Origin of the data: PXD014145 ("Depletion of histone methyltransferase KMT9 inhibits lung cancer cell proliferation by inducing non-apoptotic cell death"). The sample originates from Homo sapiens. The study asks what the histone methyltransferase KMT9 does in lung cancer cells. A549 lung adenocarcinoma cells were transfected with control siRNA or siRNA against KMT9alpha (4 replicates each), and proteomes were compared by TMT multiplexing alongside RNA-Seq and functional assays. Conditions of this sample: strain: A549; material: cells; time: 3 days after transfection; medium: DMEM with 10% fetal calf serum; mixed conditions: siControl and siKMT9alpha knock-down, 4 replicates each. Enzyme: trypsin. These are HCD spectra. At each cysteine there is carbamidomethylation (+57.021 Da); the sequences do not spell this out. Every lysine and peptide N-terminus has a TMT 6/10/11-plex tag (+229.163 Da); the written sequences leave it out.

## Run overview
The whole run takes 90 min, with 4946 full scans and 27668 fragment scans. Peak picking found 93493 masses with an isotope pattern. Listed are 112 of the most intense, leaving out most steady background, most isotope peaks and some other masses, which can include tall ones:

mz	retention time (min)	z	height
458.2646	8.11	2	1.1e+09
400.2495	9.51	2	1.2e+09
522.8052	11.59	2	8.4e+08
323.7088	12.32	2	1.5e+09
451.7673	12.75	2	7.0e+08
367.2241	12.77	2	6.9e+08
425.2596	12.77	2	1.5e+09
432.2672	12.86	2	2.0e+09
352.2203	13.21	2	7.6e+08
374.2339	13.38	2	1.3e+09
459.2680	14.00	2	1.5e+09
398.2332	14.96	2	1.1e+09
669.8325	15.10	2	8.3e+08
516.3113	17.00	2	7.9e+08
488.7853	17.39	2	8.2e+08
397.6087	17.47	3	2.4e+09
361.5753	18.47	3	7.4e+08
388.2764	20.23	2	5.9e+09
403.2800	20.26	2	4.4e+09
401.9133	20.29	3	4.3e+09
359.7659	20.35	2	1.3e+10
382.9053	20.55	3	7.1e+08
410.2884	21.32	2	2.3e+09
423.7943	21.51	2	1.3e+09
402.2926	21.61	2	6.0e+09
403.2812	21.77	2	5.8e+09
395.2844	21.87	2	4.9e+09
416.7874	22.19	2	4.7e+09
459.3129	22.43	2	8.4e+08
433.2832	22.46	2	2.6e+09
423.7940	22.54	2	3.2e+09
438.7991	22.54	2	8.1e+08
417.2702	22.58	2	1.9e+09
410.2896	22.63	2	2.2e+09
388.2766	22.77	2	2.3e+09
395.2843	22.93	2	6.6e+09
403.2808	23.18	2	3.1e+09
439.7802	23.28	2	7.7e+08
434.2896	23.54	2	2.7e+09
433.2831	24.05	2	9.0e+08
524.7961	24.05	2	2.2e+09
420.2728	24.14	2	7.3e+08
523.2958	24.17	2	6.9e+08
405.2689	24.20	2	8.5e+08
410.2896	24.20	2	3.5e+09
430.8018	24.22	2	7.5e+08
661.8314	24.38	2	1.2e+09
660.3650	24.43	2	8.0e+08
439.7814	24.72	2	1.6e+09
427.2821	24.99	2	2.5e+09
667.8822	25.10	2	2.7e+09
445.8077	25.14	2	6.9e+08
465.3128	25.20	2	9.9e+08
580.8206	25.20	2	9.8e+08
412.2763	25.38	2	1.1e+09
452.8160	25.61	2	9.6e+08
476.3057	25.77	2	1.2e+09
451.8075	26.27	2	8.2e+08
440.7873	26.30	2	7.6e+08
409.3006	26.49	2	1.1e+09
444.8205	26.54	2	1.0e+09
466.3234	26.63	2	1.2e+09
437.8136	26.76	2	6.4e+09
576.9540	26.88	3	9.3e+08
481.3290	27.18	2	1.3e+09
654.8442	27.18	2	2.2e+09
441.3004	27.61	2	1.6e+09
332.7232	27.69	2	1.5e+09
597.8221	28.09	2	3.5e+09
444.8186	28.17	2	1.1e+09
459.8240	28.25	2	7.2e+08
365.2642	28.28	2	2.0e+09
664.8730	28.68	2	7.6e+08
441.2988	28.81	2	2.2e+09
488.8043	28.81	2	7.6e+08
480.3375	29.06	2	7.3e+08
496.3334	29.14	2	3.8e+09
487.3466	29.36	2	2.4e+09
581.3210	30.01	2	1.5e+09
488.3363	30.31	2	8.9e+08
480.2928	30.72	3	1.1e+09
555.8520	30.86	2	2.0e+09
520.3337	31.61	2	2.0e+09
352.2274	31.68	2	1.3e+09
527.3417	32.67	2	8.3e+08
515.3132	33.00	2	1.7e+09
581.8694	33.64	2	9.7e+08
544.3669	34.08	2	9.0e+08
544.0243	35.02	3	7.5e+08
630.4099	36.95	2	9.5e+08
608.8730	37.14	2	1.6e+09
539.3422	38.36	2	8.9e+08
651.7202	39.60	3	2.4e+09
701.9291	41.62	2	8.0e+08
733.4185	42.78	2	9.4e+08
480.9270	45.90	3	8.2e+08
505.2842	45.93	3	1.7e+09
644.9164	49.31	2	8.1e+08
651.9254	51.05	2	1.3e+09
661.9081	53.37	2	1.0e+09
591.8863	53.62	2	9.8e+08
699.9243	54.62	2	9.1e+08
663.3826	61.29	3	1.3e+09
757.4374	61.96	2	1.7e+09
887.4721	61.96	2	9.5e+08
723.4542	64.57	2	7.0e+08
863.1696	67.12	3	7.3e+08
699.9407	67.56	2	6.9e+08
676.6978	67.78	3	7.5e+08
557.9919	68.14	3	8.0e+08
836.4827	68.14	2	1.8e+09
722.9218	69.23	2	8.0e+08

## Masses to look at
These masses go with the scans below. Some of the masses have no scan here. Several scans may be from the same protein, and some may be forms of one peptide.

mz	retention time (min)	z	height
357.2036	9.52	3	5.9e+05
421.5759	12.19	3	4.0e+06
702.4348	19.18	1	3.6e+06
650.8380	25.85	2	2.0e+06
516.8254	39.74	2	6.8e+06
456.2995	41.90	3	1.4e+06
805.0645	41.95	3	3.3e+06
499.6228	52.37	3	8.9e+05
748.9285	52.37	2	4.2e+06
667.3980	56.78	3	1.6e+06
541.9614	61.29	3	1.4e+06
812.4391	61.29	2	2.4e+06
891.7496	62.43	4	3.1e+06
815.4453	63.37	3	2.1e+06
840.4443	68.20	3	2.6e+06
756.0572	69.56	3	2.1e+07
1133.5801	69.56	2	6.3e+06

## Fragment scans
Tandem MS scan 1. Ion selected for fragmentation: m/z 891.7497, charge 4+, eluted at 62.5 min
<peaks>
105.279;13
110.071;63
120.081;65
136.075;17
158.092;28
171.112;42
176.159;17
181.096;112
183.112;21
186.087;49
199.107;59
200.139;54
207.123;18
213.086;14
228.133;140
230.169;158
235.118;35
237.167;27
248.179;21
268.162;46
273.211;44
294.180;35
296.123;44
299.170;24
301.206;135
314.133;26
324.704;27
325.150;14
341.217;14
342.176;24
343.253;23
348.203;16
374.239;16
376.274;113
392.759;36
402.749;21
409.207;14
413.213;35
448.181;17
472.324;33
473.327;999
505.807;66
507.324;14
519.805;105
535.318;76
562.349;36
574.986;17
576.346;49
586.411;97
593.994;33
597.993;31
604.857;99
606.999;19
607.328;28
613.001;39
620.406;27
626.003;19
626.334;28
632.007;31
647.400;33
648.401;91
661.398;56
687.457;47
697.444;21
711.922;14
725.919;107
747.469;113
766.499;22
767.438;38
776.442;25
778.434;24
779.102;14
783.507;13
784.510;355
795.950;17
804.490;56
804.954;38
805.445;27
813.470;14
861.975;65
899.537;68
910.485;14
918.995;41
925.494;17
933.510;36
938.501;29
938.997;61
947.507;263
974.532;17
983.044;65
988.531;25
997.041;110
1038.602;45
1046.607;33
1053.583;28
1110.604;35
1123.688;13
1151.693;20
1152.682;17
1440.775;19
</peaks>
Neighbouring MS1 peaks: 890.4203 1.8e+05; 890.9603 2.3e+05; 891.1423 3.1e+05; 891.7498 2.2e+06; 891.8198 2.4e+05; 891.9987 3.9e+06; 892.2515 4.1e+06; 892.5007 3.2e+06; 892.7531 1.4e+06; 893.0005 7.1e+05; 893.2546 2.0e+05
Sequence: APHLVGPHLGLETGNGGGVINLNAFDPTLPK
Conf.: 99%
Other possibilities: none
Ions assigned:
  376.274 y1
  473.327 y2
  237.167 y2(2+)
  586.411 y3
  687.457 y4
  784.510 y5
  392.759 y5(2+)
  899.537 y6
  1046.607 y7
  301.206 b1
  535.318 b3
  268.162 b3(2+)
  648.401 b4
  324.704 b4(2+)
  747.469 b5
  374.239 b5(2+)
  804.490 b6
  402.749 b6(2+)
  1038.602 b8
  519.805 b8(2+)
  1151.693 b9
  576.346 b9(2+)
  604.857 b10(2+)
  661.398 b11(2+)
  725.919 b12(2+)
  776.442 b13(2+)
  804.954 b14(2+)
  861.975 b15(2+)
  574.986 b15(3+)
  593.994 b16(3+)
  918.995 b17(2+)
  613.001 b17(3+)
  947.507 b18(2+)
  632.007 b18(3+)
  997.041 b19(2+)
  1053.583 b20(2+)
  1110.604 b21(2+)
  778.434 b22(3+)
  766.499 y5-H2O
  767.438 b13-H2O(2+)
  795.950 b14-H2O(2+)
  910.485 b17-NH3(2+)
  938.501 b18-H2O(2+)
  938.997 b18-NH3(2+)
  988.531 b19-NH3(2+)
  273.211 a1
  507.324 a3
  620.406 a4
  1123.688 a9
  158.092 int. NA-CO
  171.112 int. LG
  181.096 int. PT-H2O
  186.087 int. NA
  199.107 int. PT
  200.139 int. IN-CO
  207.123 int. PH-CO
  213.086 int. DP
  228.133 int. IN
  235.118 int. PH
  296.123 int. DPT-H2O
  299.170 int. LNA
  314.133 int. DPT
  341.217 int. INL
  342.176 int. NLN
  348.203 int. PHL
  413.213 int. NLNA
  448.181 int. NAFD
  110.071 Imm-H
  120.081 Imm-F
  230.169 tag ion

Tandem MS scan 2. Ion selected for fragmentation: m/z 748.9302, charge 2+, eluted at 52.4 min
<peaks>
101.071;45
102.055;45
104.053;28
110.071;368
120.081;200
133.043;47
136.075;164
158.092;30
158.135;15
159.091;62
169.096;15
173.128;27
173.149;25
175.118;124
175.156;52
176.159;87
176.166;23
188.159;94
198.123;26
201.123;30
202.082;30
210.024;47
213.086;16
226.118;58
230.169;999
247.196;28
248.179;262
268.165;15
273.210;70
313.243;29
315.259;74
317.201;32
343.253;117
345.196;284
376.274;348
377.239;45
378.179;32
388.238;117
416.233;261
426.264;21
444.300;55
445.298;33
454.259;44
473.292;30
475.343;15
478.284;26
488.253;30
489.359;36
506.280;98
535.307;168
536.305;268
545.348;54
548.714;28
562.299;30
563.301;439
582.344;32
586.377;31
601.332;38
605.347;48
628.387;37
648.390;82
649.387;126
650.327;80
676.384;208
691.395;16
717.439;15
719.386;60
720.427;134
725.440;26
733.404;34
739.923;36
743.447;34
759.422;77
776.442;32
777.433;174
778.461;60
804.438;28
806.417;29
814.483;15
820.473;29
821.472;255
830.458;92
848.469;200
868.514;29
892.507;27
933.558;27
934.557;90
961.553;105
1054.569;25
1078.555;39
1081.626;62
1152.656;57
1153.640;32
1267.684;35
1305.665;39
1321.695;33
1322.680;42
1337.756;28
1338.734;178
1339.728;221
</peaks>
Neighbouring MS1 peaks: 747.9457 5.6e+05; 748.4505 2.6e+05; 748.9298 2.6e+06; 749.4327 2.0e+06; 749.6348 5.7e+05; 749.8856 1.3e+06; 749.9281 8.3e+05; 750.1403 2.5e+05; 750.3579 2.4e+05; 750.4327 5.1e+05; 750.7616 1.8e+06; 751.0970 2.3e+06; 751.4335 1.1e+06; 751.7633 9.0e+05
Sequence: DAFITAICK
Conf.: 99%
Other possibilities: none
Ions assigned:
  376.274 y1
  536.305 y2
  649.387 y3
  720.427 y4
  821.472 y5
  934.557 y6
  1081.626 y7
  1152.656 y8
  345.196 b1
  416.233 b2
  563.301 b3
  676.384 b4
  777.433 b5
  848.469 b6
  961.553 b7
  804.438 y5-NH3
  759.422 b5-H2O
  830.458 b6-H2O
  317.201 a1
  388.238 a2
  535.307 a3
  648.390 a4
  820.473 a6
  933.558 a7
  739.923 p-H2O(2+)
  120.081 Imm-F
  133.043 Imm-C(cam)
  230.169 tag ion

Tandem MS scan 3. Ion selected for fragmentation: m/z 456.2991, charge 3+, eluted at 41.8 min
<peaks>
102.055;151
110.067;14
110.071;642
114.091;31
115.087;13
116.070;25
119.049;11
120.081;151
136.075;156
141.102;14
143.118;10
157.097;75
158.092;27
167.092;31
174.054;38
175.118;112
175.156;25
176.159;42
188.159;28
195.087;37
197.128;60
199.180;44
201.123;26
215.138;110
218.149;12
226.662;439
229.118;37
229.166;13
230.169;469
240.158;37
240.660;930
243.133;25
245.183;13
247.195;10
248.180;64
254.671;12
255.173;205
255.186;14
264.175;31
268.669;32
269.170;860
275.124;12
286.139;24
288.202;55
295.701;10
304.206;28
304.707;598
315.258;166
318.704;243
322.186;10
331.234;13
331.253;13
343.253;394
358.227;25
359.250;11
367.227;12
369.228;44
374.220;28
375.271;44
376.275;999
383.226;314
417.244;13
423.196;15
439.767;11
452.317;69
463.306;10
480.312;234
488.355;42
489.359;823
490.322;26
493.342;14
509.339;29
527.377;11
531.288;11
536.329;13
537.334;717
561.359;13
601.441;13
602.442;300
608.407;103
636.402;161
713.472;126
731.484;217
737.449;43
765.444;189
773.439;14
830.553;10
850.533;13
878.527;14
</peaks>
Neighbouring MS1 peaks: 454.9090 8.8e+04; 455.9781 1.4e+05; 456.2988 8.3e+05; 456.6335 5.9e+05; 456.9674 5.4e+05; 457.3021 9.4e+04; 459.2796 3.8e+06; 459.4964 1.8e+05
Sequence: LHGVELLK
Conf.: 99%
Other possibilities: none
Ions assigned:
  376.275 y1
  489.359 y2
  245.183 y2(2+)
  602.442 y3
  731.484 y4
  830.553 y5
  343.253 b1
  480.312 b2
  240.660 b2(2+)
  537.334 b3
  269.170 b3(2+)
  636.402 b4
  318.704 b4(2+)
  765.444 b5
  383.226 b5(2+)
  878.527 b6
  439.767 b6(2+)
  359.250 y1-NH3
  713.472 y4-H2O
  374.220 b5-H2O(2+)
  315.258 a1
  452.317 a2
  509.339 a3
  608.407 a4
  737.449 a5
  850.533 a6
  157.097 int. GV
  167.092 int. HG-CO
  195.087 int. HG
  201.123 int. VE-CO
  215.138 int. EL-CO
  229.118 int. VE
  243.133 int. EL
  286.139 int. GVE
  423.196 int. HGVE
  102.055 Imm-E
  110.071 Imm-H
  230.169 tag ion

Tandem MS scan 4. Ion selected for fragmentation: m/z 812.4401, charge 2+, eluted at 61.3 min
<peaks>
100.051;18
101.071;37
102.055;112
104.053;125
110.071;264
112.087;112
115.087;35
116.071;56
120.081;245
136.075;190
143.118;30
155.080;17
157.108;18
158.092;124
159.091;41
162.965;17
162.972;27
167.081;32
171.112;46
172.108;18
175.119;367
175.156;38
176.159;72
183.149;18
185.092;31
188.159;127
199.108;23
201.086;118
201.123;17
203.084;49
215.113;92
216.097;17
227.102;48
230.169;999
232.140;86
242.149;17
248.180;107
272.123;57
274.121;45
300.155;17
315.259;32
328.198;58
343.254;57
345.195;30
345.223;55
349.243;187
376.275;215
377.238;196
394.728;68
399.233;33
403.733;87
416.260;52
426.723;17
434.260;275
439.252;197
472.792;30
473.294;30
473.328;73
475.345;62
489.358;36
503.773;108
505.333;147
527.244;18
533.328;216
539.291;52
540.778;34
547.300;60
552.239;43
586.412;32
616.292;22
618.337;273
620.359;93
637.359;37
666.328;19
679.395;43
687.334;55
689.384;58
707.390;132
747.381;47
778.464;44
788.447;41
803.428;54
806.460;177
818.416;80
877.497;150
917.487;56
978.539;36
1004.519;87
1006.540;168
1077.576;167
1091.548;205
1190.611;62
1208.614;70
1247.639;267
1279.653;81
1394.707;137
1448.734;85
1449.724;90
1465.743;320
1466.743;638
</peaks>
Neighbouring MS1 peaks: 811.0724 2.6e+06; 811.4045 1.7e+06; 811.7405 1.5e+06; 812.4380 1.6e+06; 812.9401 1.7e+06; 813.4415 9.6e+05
Sequence: FGVSSVAEAMALGR
Conf.: 99%
Other possibilities: none
Ions assigned:
  175.119 y1
  232.140 y2
  345.223 y3
  416.260 y4
  547.300 y5
  618.337 y6
  747.381 y7
  818.416 y8
  917.487 y9
  1004.519 y10
  1091.548 y11
  1190.611 y12
  1247.639 y13
  377.238 b1
  434.260 b2
  533.328 b3
  620.359 b4
  707.390 b5
  806.460 b6
  877.497 b7
  1006.540 b8
  1077.576 b9
  1208.614 b10
  1279.653 b11
  157.108 y1-H2O
  158.092 y1-NH3
  215.113 y2-NH3
  328.198 y3-NH3
  399.233 y4-NH3
  689.384 b5-H2O
  788.447 b6-H2O
  349.243 a1
  505.333 a3
  679.395 a5
  778.464 a6
  978.539 a8
  803.428 p-H2O(2+)
  143.118 int. VA-CO
  171.112 int. VA
  201.086 int. AE
  203.084 int. AM
  242.149 int. ALG
  272.123 int. AEA
  274.121 int. AMA
  300.155 int. VAE
  102.055 Imm-E
  104.053 Imm-M
  112.087 Imm-R-NH3
  120.081 Imm-F
  230.169 tag ion

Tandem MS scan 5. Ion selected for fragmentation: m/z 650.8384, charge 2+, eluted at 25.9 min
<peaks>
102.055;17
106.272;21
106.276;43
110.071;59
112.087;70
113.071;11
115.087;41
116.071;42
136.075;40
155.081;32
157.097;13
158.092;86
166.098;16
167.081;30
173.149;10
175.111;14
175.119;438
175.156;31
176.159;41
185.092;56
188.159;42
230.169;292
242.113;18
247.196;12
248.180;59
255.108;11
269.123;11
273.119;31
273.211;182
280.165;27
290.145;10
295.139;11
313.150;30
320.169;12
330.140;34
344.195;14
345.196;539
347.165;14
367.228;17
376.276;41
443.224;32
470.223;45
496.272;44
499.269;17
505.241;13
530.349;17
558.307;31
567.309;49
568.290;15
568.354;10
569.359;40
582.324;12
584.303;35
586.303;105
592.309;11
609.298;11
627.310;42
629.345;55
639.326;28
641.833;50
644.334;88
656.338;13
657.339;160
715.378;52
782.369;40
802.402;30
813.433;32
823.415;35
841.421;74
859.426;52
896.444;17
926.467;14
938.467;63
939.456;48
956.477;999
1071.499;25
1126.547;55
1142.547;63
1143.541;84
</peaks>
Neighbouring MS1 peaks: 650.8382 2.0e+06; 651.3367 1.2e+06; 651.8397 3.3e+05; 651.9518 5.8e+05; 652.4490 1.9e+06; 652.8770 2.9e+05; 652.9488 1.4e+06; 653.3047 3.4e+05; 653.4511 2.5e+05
Sequence: DPGSAPSLGDR
Conf.: 99%
Other possibilities: none
Ions assigned:
  175.119 y1
  290.145 y2
  347.165 y3
  644.334 y6
  715.378 y7
  802.402 y8
  859.426 y9
  956.477 y10
  345.196 b1
  499.269 b3
  586.303 b4
  657.339 b5
  841.421 b7
  1126.547 b10
  158.092 y1-NH3
  273.119 y2-NH3
  330.140 y3-NH3
  443.224 y4-NH3
  627.310 y6-NH3
  938.467 y10-H2O
  939.456 y10-NH3
  568.290 b4-H2O
  639.326 b5-H2O
  823.415 b7-H2O
  558.307 a4
  629.345 a5
  813.433 a7
  641.833 p-H2O(2+)
  155.081 int. PG
  157.097 int. PS-CO
  167.081 int. PS-H2O
  185.092 int. PS
  242.113 int. PGS
  313.150 int. PGSA
  470.223 int. PSLGD
  112.087 Imm-R-NH3
  230.169 tag ion

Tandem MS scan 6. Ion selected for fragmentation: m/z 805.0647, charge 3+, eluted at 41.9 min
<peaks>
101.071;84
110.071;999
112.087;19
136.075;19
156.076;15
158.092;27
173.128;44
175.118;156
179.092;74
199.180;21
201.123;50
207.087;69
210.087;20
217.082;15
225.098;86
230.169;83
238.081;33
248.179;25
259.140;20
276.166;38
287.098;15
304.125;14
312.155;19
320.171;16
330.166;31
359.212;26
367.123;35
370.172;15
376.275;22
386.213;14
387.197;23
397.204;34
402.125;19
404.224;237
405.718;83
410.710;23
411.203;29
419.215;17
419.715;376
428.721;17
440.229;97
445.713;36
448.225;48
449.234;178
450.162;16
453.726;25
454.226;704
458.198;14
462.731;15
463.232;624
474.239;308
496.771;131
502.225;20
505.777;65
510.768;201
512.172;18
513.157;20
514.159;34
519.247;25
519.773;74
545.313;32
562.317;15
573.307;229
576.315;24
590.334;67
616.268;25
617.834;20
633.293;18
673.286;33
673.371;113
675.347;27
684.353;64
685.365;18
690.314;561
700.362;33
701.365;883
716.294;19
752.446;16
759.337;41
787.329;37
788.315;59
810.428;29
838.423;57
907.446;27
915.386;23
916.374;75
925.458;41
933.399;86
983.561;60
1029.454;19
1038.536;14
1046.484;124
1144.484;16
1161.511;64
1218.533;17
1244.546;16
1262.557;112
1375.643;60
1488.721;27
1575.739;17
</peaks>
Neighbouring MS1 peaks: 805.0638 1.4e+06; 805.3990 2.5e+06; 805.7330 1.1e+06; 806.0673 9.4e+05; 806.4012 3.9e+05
Sequence: EDVQHSIITDLQN[Deamidated]GNDQTR
Conf.: 99%
Other possibilities: none
Ions assigned:
  175.118 y1
  276.166 y2
  404.224 y3
  519.247 y4
  633.293 y5
  690.314 y6
  933.399 y8
  1046.484 y9
  1161.511 y10
  1262.557 y11
  1375.643 y12
  1488.721 y13
  359.212 b1
  474.239 b2
  573.307 b3
  701.365 b4
  838.423 b5
  419.715 b5(2+)
  925.458 b6
  463.232 b6(2+)
  1038.536 b7
  519.773 b7(2+)
  576.315 b8(2+)
  684.353 b10(2+)
  158.092 y1-NH3
  259.140 y2-NH3
  386.213 y3-H2O
  387.197 y3-NH3
  502.225 y4-NH3
  616.268 y5-NH3
  673.286 y6-NH3
  787.329 y7-H2O
  788.315 y7-NH3
  915.386 y8-H2O
  916.374 y8-NH3
  458.198 y8-H2O(2+)
  1029.454 y9-NH3
  1144.484 y10-NH3
  1244.546 y11-H2O
  410.710 b5-H2O(2+)
  411.203 b5-NH3(2+)
  907.446 b6-H2O
  454.226 b6-H2O(2+)
  510.768 b7-H2O(2+)
  617.834 b9-H2O(2+)
  675.347 b10-H2O(2+)
  545.313 a3
  673.371 a4
  810.428 a5
  173.128 int. SI-CO
  201.123 int. SI
  207.087 int. HS-H2O
  217.082 int. TD
  225.098 int. HS
  287.098 int. N[Deamidated]GN
  312.155 int. ITD-H2O
  330.166 int. ITD
  402.125 int. N[Deamidated]GND
  101.071 Imm-Q
  110.071 Imm-H
  112.087 Imm-R-NH3
  230.169 tag ion

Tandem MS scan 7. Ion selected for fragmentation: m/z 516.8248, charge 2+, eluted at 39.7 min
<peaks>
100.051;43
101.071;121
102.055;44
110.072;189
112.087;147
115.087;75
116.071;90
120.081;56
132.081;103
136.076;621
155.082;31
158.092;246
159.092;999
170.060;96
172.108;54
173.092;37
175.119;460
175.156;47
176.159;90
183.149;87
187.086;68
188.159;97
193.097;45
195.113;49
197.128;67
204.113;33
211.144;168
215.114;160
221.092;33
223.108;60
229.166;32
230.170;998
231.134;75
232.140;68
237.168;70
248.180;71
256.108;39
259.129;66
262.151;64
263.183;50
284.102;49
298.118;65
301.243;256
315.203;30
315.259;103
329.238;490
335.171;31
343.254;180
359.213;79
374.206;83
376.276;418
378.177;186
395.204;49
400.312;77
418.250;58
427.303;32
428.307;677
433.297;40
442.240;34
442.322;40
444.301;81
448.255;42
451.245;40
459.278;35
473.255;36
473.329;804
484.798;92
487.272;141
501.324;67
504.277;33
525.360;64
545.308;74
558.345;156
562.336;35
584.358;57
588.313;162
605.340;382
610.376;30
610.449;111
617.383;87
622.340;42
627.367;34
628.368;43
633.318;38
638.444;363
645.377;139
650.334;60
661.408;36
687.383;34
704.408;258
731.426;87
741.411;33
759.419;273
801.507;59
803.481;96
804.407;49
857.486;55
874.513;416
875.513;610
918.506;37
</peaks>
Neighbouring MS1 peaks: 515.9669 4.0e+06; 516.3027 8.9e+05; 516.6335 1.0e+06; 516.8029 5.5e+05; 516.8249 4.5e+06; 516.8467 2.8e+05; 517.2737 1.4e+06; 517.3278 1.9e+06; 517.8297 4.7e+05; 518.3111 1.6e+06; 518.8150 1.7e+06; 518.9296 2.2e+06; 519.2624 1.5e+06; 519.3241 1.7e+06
Sequence: VVPLYGR
Conf.: 99%
Other possibilities: none
Ions assigned:
  175.119 y1
  232.140 y2
  395.204 y3
  605.340 y5
  704.408 y6
  329.238 b1
  428.307 b2
  525.360 b3
  638.444 b4
  801.507 b5
  158.092 y1-NH3
  215.114 y2-NH3
  378.177 y3-NH3
  588.313 y5-NH3
  687.383 y6-NH3
  301.243 a1
  400.312 a2
  610.449 a4
  374.206 int. PLY
  112.087 Imm-R-NH3
  136.076 Imm-Y
  230.170 tag ion
Apparently also in the isolation window: LTGGSNWQPK [z=3] - y1 376.276, b2 444.301, y2 473.329, b3 501.324, b4 558.345, b5 645.377, b6 759.419

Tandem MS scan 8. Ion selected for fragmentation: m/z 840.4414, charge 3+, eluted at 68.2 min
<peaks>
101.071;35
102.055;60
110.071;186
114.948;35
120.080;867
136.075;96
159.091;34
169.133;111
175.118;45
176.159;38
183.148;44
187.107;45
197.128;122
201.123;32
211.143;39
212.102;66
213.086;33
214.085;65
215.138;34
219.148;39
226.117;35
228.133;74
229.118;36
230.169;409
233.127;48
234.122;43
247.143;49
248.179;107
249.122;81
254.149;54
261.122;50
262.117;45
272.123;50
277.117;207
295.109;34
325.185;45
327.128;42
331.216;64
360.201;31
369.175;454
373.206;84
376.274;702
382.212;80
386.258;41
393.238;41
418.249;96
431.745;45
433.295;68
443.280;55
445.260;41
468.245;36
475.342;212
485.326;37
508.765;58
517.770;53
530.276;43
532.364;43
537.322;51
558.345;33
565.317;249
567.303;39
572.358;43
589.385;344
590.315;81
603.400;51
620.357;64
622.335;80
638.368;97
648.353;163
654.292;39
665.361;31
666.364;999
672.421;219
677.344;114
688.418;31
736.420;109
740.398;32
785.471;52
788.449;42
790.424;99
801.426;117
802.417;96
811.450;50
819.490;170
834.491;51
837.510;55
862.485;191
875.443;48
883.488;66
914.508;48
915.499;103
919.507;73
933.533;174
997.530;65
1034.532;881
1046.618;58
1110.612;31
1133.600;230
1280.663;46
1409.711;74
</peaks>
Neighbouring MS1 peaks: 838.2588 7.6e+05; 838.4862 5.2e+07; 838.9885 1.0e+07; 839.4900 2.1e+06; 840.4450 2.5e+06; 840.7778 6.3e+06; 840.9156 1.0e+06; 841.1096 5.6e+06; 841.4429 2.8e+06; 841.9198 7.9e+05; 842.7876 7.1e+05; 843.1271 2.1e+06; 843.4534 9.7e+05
Sequence: TSFTPVGDVFELNFM[Oxidation]NVK
Conf.: 90%
Other possibilities: none
Ions assigned:
  376.274 y1
  475.342 y2
  589.385 y3
  736.420 y4
  883.488 y5
  997.530 y6
  1110.612 y7
  331.216 b1
  418.249 b2
  565.317 b3
  666.364 b4
  862.485 b6
  919.507 b7
  1034.532 b8
  1133.600 b9
  1280.663 b10
  1409.711 b11
  572.358 y3-NH3
  672.421 y4-CH4SO
  360.201 y4-NH3(2+)
  819.490 y5-CH4SO
  933.533 y6-CH4SO
  1046.618 y7-CH4SO
  648.353 b4-H2O
  537.322 a3
  638.368 a4
  834.491 a6
  169.133 int. PV-CO
  197.128 int. PV
  219.148 int. VF-CO
  228.133 int. LN
  234.122 int. NF-CO
  247.143 int. VF
  249.122 int. FT
  254.149 int. PVG
  262.117 int. NF
  272.123 int. VGD
  277.117 int. FE
  295.109 int. FM[Oxidation]
  369.175 int. PVGD
  468.245 int. PVGDV
  102.055 Imm-E
  120.080 Imm-F
  230.169 tag ion

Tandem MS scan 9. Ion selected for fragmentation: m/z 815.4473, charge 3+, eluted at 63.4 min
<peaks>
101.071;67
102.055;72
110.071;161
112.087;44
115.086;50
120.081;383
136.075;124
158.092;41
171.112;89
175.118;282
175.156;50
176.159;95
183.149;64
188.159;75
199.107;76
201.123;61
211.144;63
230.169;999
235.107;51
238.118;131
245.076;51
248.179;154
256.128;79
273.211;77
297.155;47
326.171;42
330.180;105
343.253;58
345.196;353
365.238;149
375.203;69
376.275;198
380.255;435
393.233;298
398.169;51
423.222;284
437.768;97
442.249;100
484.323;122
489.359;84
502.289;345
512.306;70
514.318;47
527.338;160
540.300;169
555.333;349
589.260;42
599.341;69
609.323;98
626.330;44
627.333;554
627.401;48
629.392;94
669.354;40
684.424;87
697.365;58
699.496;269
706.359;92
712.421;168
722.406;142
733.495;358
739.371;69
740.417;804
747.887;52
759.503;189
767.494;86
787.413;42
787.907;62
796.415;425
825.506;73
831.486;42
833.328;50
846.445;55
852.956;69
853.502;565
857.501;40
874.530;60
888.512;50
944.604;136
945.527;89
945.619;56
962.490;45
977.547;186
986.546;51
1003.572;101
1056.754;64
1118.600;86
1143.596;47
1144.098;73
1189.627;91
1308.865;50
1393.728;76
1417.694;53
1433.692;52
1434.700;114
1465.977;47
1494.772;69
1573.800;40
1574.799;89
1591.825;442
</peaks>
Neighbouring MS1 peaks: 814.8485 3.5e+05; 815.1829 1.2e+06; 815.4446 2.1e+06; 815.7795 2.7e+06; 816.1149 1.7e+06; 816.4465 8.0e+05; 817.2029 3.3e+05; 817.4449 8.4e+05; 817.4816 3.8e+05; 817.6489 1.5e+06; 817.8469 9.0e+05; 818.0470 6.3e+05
Sequence: YFSLIPTGFADEDINKR
Conf.: 99%
Other possibilities: none
Ions assigned:
  175.118 y1
  759.503 y4
  380.255 y4(2+)
  874.530 y5
  437.768 y5(2+)
  1003.572 y6
  502.289 y6(2+)
  1118.600 y7
  1189.627 y8
  1393.728 y10
  697.365 y10(2+)
  1494.772 y11
  747.887 y11(2+)
  1591.825 y12
  796.415 y12(2+)
  852.956 y13(2+)
  393.233 b1
  540.300 b2
  627.333 b3
  740.417 b4
  853.502 b5
  158.092 y1-NH3
  629.392 y3-NH3
  857.501 y5-NH3
  986.546 y6-NH3
  739.371 y11-NH3(2+)
  1573.800 y12-H2O
  1574.799 y12-NH3
  787.413 y12-H2O(2+)
  787.907 y12-NH3(2+)
  609.323 b3-H2O
  722.406 b4-H2O
  365.238 a1
  512.306 a2
  599.341 a3
  712.421 a4
  825.506 a5
  171.112 int. PT-CO
  183.149 int. IP-CO
  199.107 int. PT
  201.123 int. SL
  211.144 int. IP
  235.107 int. FS
  238.118 int. PTG-H2O
  245.076 int. DE
  256.128 int. PTG
  589.260 int. PTGFAD
  102.055 Imm-E
  112.087 Imm-R-NH3
  120.081 Imm-F
  136.075 Imm-Y
  230.169 tag ion
Apparently also in the isolation window: DPLPPLDPQAIKPILK [z=3] - y1 376.275, b2 442.249, y2 489.359, b3 555.333, y4 699.496, b7 977.547, y5 1056.754, y9 1465.977

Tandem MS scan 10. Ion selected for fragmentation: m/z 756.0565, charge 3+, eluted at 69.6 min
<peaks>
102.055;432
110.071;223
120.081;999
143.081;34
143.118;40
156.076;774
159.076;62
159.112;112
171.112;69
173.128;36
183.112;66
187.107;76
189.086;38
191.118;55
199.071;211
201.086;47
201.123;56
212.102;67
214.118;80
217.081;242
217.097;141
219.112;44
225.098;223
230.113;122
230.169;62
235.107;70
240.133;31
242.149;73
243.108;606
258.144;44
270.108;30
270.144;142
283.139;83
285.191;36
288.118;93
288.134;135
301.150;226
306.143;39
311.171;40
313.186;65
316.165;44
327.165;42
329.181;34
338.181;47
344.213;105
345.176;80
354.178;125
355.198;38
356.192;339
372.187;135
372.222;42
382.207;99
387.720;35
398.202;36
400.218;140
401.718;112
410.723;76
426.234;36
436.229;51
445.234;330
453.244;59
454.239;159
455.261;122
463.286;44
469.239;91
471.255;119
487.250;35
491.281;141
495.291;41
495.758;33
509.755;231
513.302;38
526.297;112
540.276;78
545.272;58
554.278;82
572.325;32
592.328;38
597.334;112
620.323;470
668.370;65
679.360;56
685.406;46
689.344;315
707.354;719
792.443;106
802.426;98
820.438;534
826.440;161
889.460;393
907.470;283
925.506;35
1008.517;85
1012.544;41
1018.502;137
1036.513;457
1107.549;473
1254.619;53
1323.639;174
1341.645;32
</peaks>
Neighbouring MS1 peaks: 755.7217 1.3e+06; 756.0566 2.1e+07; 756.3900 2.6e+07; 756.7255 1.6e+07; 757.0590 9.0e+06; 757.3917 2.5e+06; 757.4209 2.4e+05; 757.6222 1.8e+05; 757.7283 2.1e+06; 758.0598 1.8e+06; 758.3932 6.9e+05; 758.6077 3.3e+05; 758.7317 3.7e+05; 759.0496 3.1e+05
Sequence: NFESLSEAFSVASAAAVLSH
Conf.: 99%
Other possibilities: none
Ions assigned:
  156.076 y1
  243.108 y2
  356.192 y3
  455.261 y4
  526.297 y5
  597.334 y6
  668.370 y7
  826.440 y9
  925.506 y10
  1012.544 y11
  344.213 b1
  491.281 b2
  620.323 b3
  707.354 b4
  820.438 b5
  907.470 b6
  1036.513 b7
  1107.549 b8
  1254.619 b9
  1341.645 b10
  225.098 y2-H2O
  338.181 y3-H2O
  689.344 b4-H2O
  802.426 b5-H2O
  889.460 b6-H2O
  1018.502 b7-H2O
  1323.639 b10-H2O
  463.286 a2
  592.328 a3
  679.360 a4
  792.443 a5
  1008.517 a7
  143.081 int. AA
  143.118 int. VA-CO
  159.076 int. AS
  159.112 int. SV-CO
  171.112 int. VA
  173.128 int. SL-CO
  183.112 int. SL-H2O
  187.107 int. SV
  189.086 int. ES-CO
  191.118 int. AF-CO
  199.071 int. ES-H2O
  201.086 int. EA
  201.123 int. SL
  212.102 int. ASA-H2O
  214.118 int. AAA
  217.081 int. ES
  217.097 int. FS-H2O
  219.112 int. AF
  230.113 int. ASA
  235.107 int. FS
  240.133 int. SVA-H2O
  242.149 int. AAV
  258.144 int. SVA
  270.108 int. SEA-H2O
  288.118 int. SEA
  288.134 int. AFS-H2O
  301.150 int. ASAA
  306.143 int. AFS
  313.186 int. AAAV
  329.181 int. VASA
  345.176 int. SVAS
  102.055 Imm-E
  110.071 Imm-H
  120.081 Imm-F
  230.169 tag ion

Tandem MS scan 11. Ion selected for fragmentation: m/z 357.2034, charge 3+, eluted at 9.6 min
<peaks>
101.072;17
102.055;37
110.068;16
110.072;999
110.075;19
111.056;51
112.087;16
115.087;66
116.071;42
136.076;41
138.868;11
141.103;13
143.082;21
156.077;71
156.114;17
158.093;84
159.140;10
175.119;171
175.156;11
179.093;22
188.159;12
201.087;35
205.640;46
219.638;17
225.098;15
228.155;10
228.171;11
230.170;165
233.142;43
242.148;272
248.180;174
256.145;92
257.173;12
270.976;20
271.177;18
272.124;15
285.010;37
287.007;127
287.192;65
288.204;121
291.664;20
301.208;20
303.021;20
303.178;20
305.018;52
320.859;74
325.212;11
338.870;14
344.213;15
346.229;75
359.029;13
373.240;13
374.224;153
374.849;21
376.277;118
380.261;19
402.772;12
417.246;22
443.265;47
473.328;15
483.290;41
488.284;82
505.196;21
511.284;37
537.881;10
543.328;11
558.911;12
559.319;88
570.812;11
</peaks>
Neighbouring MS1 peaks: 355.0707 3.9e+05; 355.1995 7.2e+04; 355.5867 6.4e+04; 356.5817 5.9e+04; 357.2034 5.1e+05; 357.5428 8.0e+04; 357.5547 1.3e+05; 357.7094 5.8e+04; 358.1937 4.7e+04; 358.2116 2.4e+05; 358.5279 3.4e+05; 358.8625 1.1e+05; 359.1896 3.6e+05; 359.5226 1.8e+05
Sequence: GSHAAELR
Conf.: 99%
Other possibilities: none
Ions assigned:
  175.119 y1
  288.204 y2
  417.246 y3
  488.284 y4
  559.319 y5
  287.192 b1
  374.224 b2
  511.284 b3
  256.145 b3(2+)
  291.664 b4(2+)
  158.093 y1-NH3
  271.177 y2-NH3
  346.229 a2
  483.290 a3
  115.087 int. AA-CO
  143.082 int. AA
  201.087 int. AE
  225.098 int. SH
  272.124 int. AAE
  102.055 Imm-E
  110.072 Imm-H
  112.087 Imm-R-NH3
  230.170 tag ion

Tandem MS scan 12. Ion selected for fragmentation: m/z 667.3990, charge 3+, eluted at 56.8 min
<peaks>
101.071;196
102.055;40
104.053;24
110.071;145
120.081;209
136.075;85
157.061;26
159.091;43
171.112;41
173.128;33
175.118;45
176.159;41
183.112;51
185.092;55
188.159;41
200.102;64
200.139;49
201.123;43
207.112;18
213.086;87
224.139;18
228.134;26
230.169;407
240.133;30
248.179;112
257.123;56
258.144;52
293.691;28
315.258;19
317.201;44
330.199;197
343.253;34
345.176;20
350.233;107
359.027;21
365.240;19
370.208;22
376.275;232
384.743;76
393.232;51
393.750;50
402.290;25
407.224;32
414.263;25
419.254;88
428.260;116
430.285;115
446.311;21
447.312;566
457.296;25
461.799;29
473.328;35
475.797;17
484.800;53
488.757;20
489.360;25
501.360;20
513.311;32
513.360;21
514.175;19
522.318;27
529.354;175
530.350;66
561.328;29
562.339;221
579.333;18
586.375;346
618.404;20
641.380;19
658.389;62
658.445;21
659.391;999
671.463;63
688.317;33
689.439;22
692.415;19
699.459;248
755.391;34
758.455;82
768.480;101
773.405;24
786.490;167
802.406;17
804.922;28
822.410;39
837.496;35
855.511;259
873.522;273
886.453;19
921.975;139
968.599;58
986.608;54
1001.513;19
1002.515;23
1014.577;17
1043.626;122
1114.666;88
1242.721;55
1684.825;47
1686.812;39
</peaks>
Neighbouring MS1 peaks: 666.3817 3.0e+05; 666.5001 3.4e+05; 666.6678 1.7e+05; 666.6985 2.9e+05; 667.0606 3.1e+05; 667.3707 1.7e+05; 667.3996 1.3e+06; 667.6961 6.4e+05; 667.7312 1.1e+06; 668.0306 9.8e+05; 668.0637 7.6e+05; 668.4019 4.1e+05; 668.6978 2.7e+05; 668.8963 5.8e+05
Sequence: SIVGLSSLGAQVPDAK
Conf.: 99%
Other possibilities: none
Ions assigned:
  376.275 y1
  447.312 y2
  562.339 y3
  659.391 y4
  330.199 y4(2+)
  758.455 y5
  1014.577 y8
  317.201 b1
  430.285 b2
  529.354 b3
  586.375 b4
  699.459 b5
  786.490 b6
  873.522 b7
  986.608 b8
  1043.626 b9
  1114.666 b10
  1242.721 b11
  641.380 y4-H2O
  768.480 b6-H2O
  855.511 b7-H2O
  968.599 b8-H2O
  402.290 a2
  501.360 a3
  671.463 a5
  171.112 int. GL
  173.128 int. LS-CO
  183.112 int. LS-H2O
  185.092 int. PD-CO
  200.102 int. AQ
  200.139 int. QV-CO
  201.123 int. LS
  213.086 int. PD
  228.134 int. QV
  240.133 int. GLS-H2O
  257.123 int. GAQ
  258.144 int. GLS
  345.176 int. GLSS
  370.208 int. LGAQ
  101.071 Imm-Q
  230.169 tag ion

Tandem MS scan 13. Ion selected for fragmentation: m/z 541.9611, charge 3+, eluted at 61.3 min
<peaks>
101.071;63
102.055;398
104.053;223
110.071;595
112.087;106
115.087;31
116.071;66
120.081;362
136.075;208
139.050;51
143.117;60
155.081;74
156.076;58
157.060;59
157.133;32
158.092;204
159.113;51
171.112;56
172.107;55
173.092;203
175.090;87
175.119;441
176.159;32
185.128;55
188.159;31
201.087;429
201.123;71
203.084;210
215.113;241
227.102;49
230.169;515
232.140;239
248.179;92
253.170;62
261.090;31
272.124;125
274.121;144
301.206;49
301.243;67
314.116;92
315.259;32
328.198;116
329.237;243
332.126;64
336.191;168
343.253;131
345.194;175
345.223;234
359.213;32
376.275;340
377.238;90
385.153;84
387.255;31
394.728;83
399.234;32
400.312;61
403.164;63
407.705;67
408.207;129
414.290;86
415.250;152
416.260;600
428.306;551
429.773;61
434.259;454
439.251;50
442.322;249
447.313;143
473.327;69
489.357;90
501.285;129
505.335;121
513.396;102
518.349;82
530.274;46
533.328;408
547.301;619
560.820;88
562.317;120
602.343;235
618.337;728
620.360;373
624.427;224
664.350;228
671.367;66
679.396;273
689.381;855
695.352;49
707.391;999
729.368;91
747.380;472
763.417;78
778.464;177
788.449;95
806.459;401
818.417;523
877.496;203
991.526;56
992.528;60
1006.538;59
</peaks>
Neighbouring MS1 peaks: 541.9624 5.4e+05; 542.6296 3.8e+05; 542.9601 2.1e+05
The same neutral mass as scan 4, in a different charge state and at about the same time. Recurring here: scan 4's y1, y2, y3, y4, y5, y6, y7 and y8.
Sequence: FGVSSVAEAMALGR
Conf.: 99%
Other possibilities: none
Ions assigned:
  175.119 y1
  232.140 y2
  345.223 y3
  416.260 y4
  547.301 y5
  618.337 y6
  747.380 y7
  818.417 y8
  377.238 b1
  434.259 b2
  533.328 b3
  620.360 b4
  707.391 b5
  806.459 b6
  877.496 b7
  1006.538 b8
  158.092 y1-NH3
  215.113 y2-NH3
  328.198 y3-NH3
  399.234 y4-NH3
  530.274 y5-NH3
  729.368 y7-H2O
  602.343 b4-H2O
  689.381 b5-H2O
  788.449 b6-H2O
  505.335 a3
  679.396 a5
  778.464 a6
  143.117 int. VA-CO
  157.133 int. AL-CO
  171.112 int. VA
  173.092 int. AE-CO
  175.090 int. AM-CO
  185.128 int. AL
  201.087 int. AE
  203.084 int. AM
  272.124 int. AEA
  274.121 int. AMA
  314.116 int. EAM-H2O
  332.126 int. EAM
  403.164 int. AEAM
  102.055 Imm-E
  104.053 Imm-M
  112.087 Imm-R-NH3
  120.081 Imm-F
  230.169 tag ion

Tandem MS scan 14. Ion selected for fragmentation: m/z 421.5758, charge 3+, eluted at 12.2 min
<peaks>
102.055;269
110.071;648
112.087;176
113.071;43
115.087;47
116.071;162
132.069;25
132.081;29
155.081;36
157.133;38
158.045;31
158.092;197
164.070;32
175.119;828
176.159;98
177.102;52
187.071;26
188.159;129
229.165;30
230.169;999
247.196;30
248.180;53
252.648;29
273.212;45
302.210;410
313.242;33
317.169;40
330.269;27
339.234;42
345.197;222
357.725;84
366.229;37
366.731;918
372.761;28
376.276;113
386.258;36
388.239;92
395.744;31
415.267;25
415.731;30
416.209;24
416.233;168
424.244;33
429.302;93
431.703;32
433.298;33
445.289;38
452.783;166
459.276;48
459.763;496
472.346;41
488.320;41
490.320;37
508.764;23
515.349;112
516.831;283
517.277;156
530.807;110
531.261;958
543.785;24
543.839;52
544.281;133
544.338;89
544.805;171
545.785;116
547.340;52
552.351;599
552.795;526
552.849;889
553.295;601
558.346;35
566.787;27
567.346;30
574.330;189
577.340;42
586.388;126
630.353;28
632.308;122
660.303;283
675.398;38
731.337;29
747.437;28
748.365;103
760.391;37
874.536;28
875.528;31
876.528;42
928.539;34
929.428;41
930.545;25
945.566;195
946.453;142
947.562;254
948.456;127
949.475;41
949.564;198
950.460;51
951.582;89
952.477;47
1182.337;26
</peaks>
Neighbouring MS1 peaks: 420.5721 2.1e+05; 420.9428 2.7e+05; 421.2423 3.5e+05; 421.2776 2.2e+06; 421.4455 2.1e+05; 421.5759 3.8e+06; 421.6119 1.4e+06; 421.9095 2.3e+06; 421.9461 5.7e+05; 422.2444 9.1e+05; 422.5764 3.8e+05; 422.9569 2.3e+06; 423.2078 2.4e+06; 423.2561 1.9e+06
Sequence: DADEAKR
Conf.: 99%
Other possibilities: none
Ions assigned:
  175.119 y1
  302.210 y3(2+)
  366.731 y4(2+)
  424.244 y5(2+)
  459.763 y6(2+)
  345.197 b1
  416.233 b2
  531.261 b3
  660.303 b4
  731.337 b5
  544.805 b6(2+)
  158.092 y1-NH3
  515.349 y2-NH3
  586.388 y3-NH3
  357.725 y4-H2O(2+)
  415.731 y5-NH3(2+)
  388.239 a2
  632.308 a4
  558.346 int. EAK
  102.055 Imm-E
  112.087 Imm-R-NH3
  230.169 tag ion

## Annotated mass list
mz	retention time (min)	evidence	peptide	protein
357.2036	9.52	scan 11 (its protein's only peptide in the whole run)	GSHAAELR	ZCCHC14 (rests on one peptide)
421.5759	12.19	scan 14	DADEAKR	GOT2
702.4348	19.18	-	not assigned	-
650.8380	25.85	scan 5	DPGSAPSLGDR	POLD1
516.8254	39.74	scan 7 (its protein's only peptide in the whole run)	VVPLYGR	RNF5 (rests on one peptide)
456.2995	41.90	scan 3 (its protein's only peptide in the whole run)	LHGVELLK	TRPM7 (rests on one peptide)
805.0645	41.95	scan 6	EDVQHSIITDLQN[Deamidated]GNDQTR	POLD1
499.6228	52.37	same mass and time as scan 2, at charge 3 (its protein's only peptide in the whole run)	DAFITAICK	MON2 (rests on one peptide)
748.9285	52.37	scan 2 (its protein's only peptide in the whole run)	DAFITAICK	MON2 (rests on one peptide)
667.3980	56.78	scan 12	SIVGLSSLGAQVPDAK	RPN2
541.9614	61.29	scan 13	FGVSSVAEAMALGR	POLD1
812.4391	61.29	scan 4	FGVSSVAEAMALGR	POLD1
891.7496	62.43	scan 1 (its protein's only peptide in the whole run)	APHLVGPHLGLETGNGGGVINLNAFDPTLPK	FAHD2B (or a close relative) (rests on one peptide)
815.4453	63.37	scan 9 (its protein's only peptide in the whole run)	YFSLIPTGFADEDINKR	ETNK1 (rests on one peptide)
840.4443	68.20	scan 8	TSFTPVGDVFELNFM[Oxidation]NVK	RPN2
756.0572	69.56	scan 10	NFESLSEAFSVASAAAVLSH	RPN2
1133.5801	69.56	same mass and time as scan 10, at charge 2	NFESLSEAFSVASAAAVLSH	RPN2

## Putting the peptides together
- Scans 4, 5, 6 and 13: 3 peptides of DNA polymerase delta catalytic subunit (POLD1, P28340). These scans cover residues 487-505, 763-776 and 911-921 of its 1107 residues.
- Scans 8, 10 and 12: 3 peptides of Dolichyl-diphosphooligosaccharide--protein glycosyltransferase subunit 2 (RPN2, P04844). These scans cover residues 54-69, 245-264 and 323-340 of its 631 residues.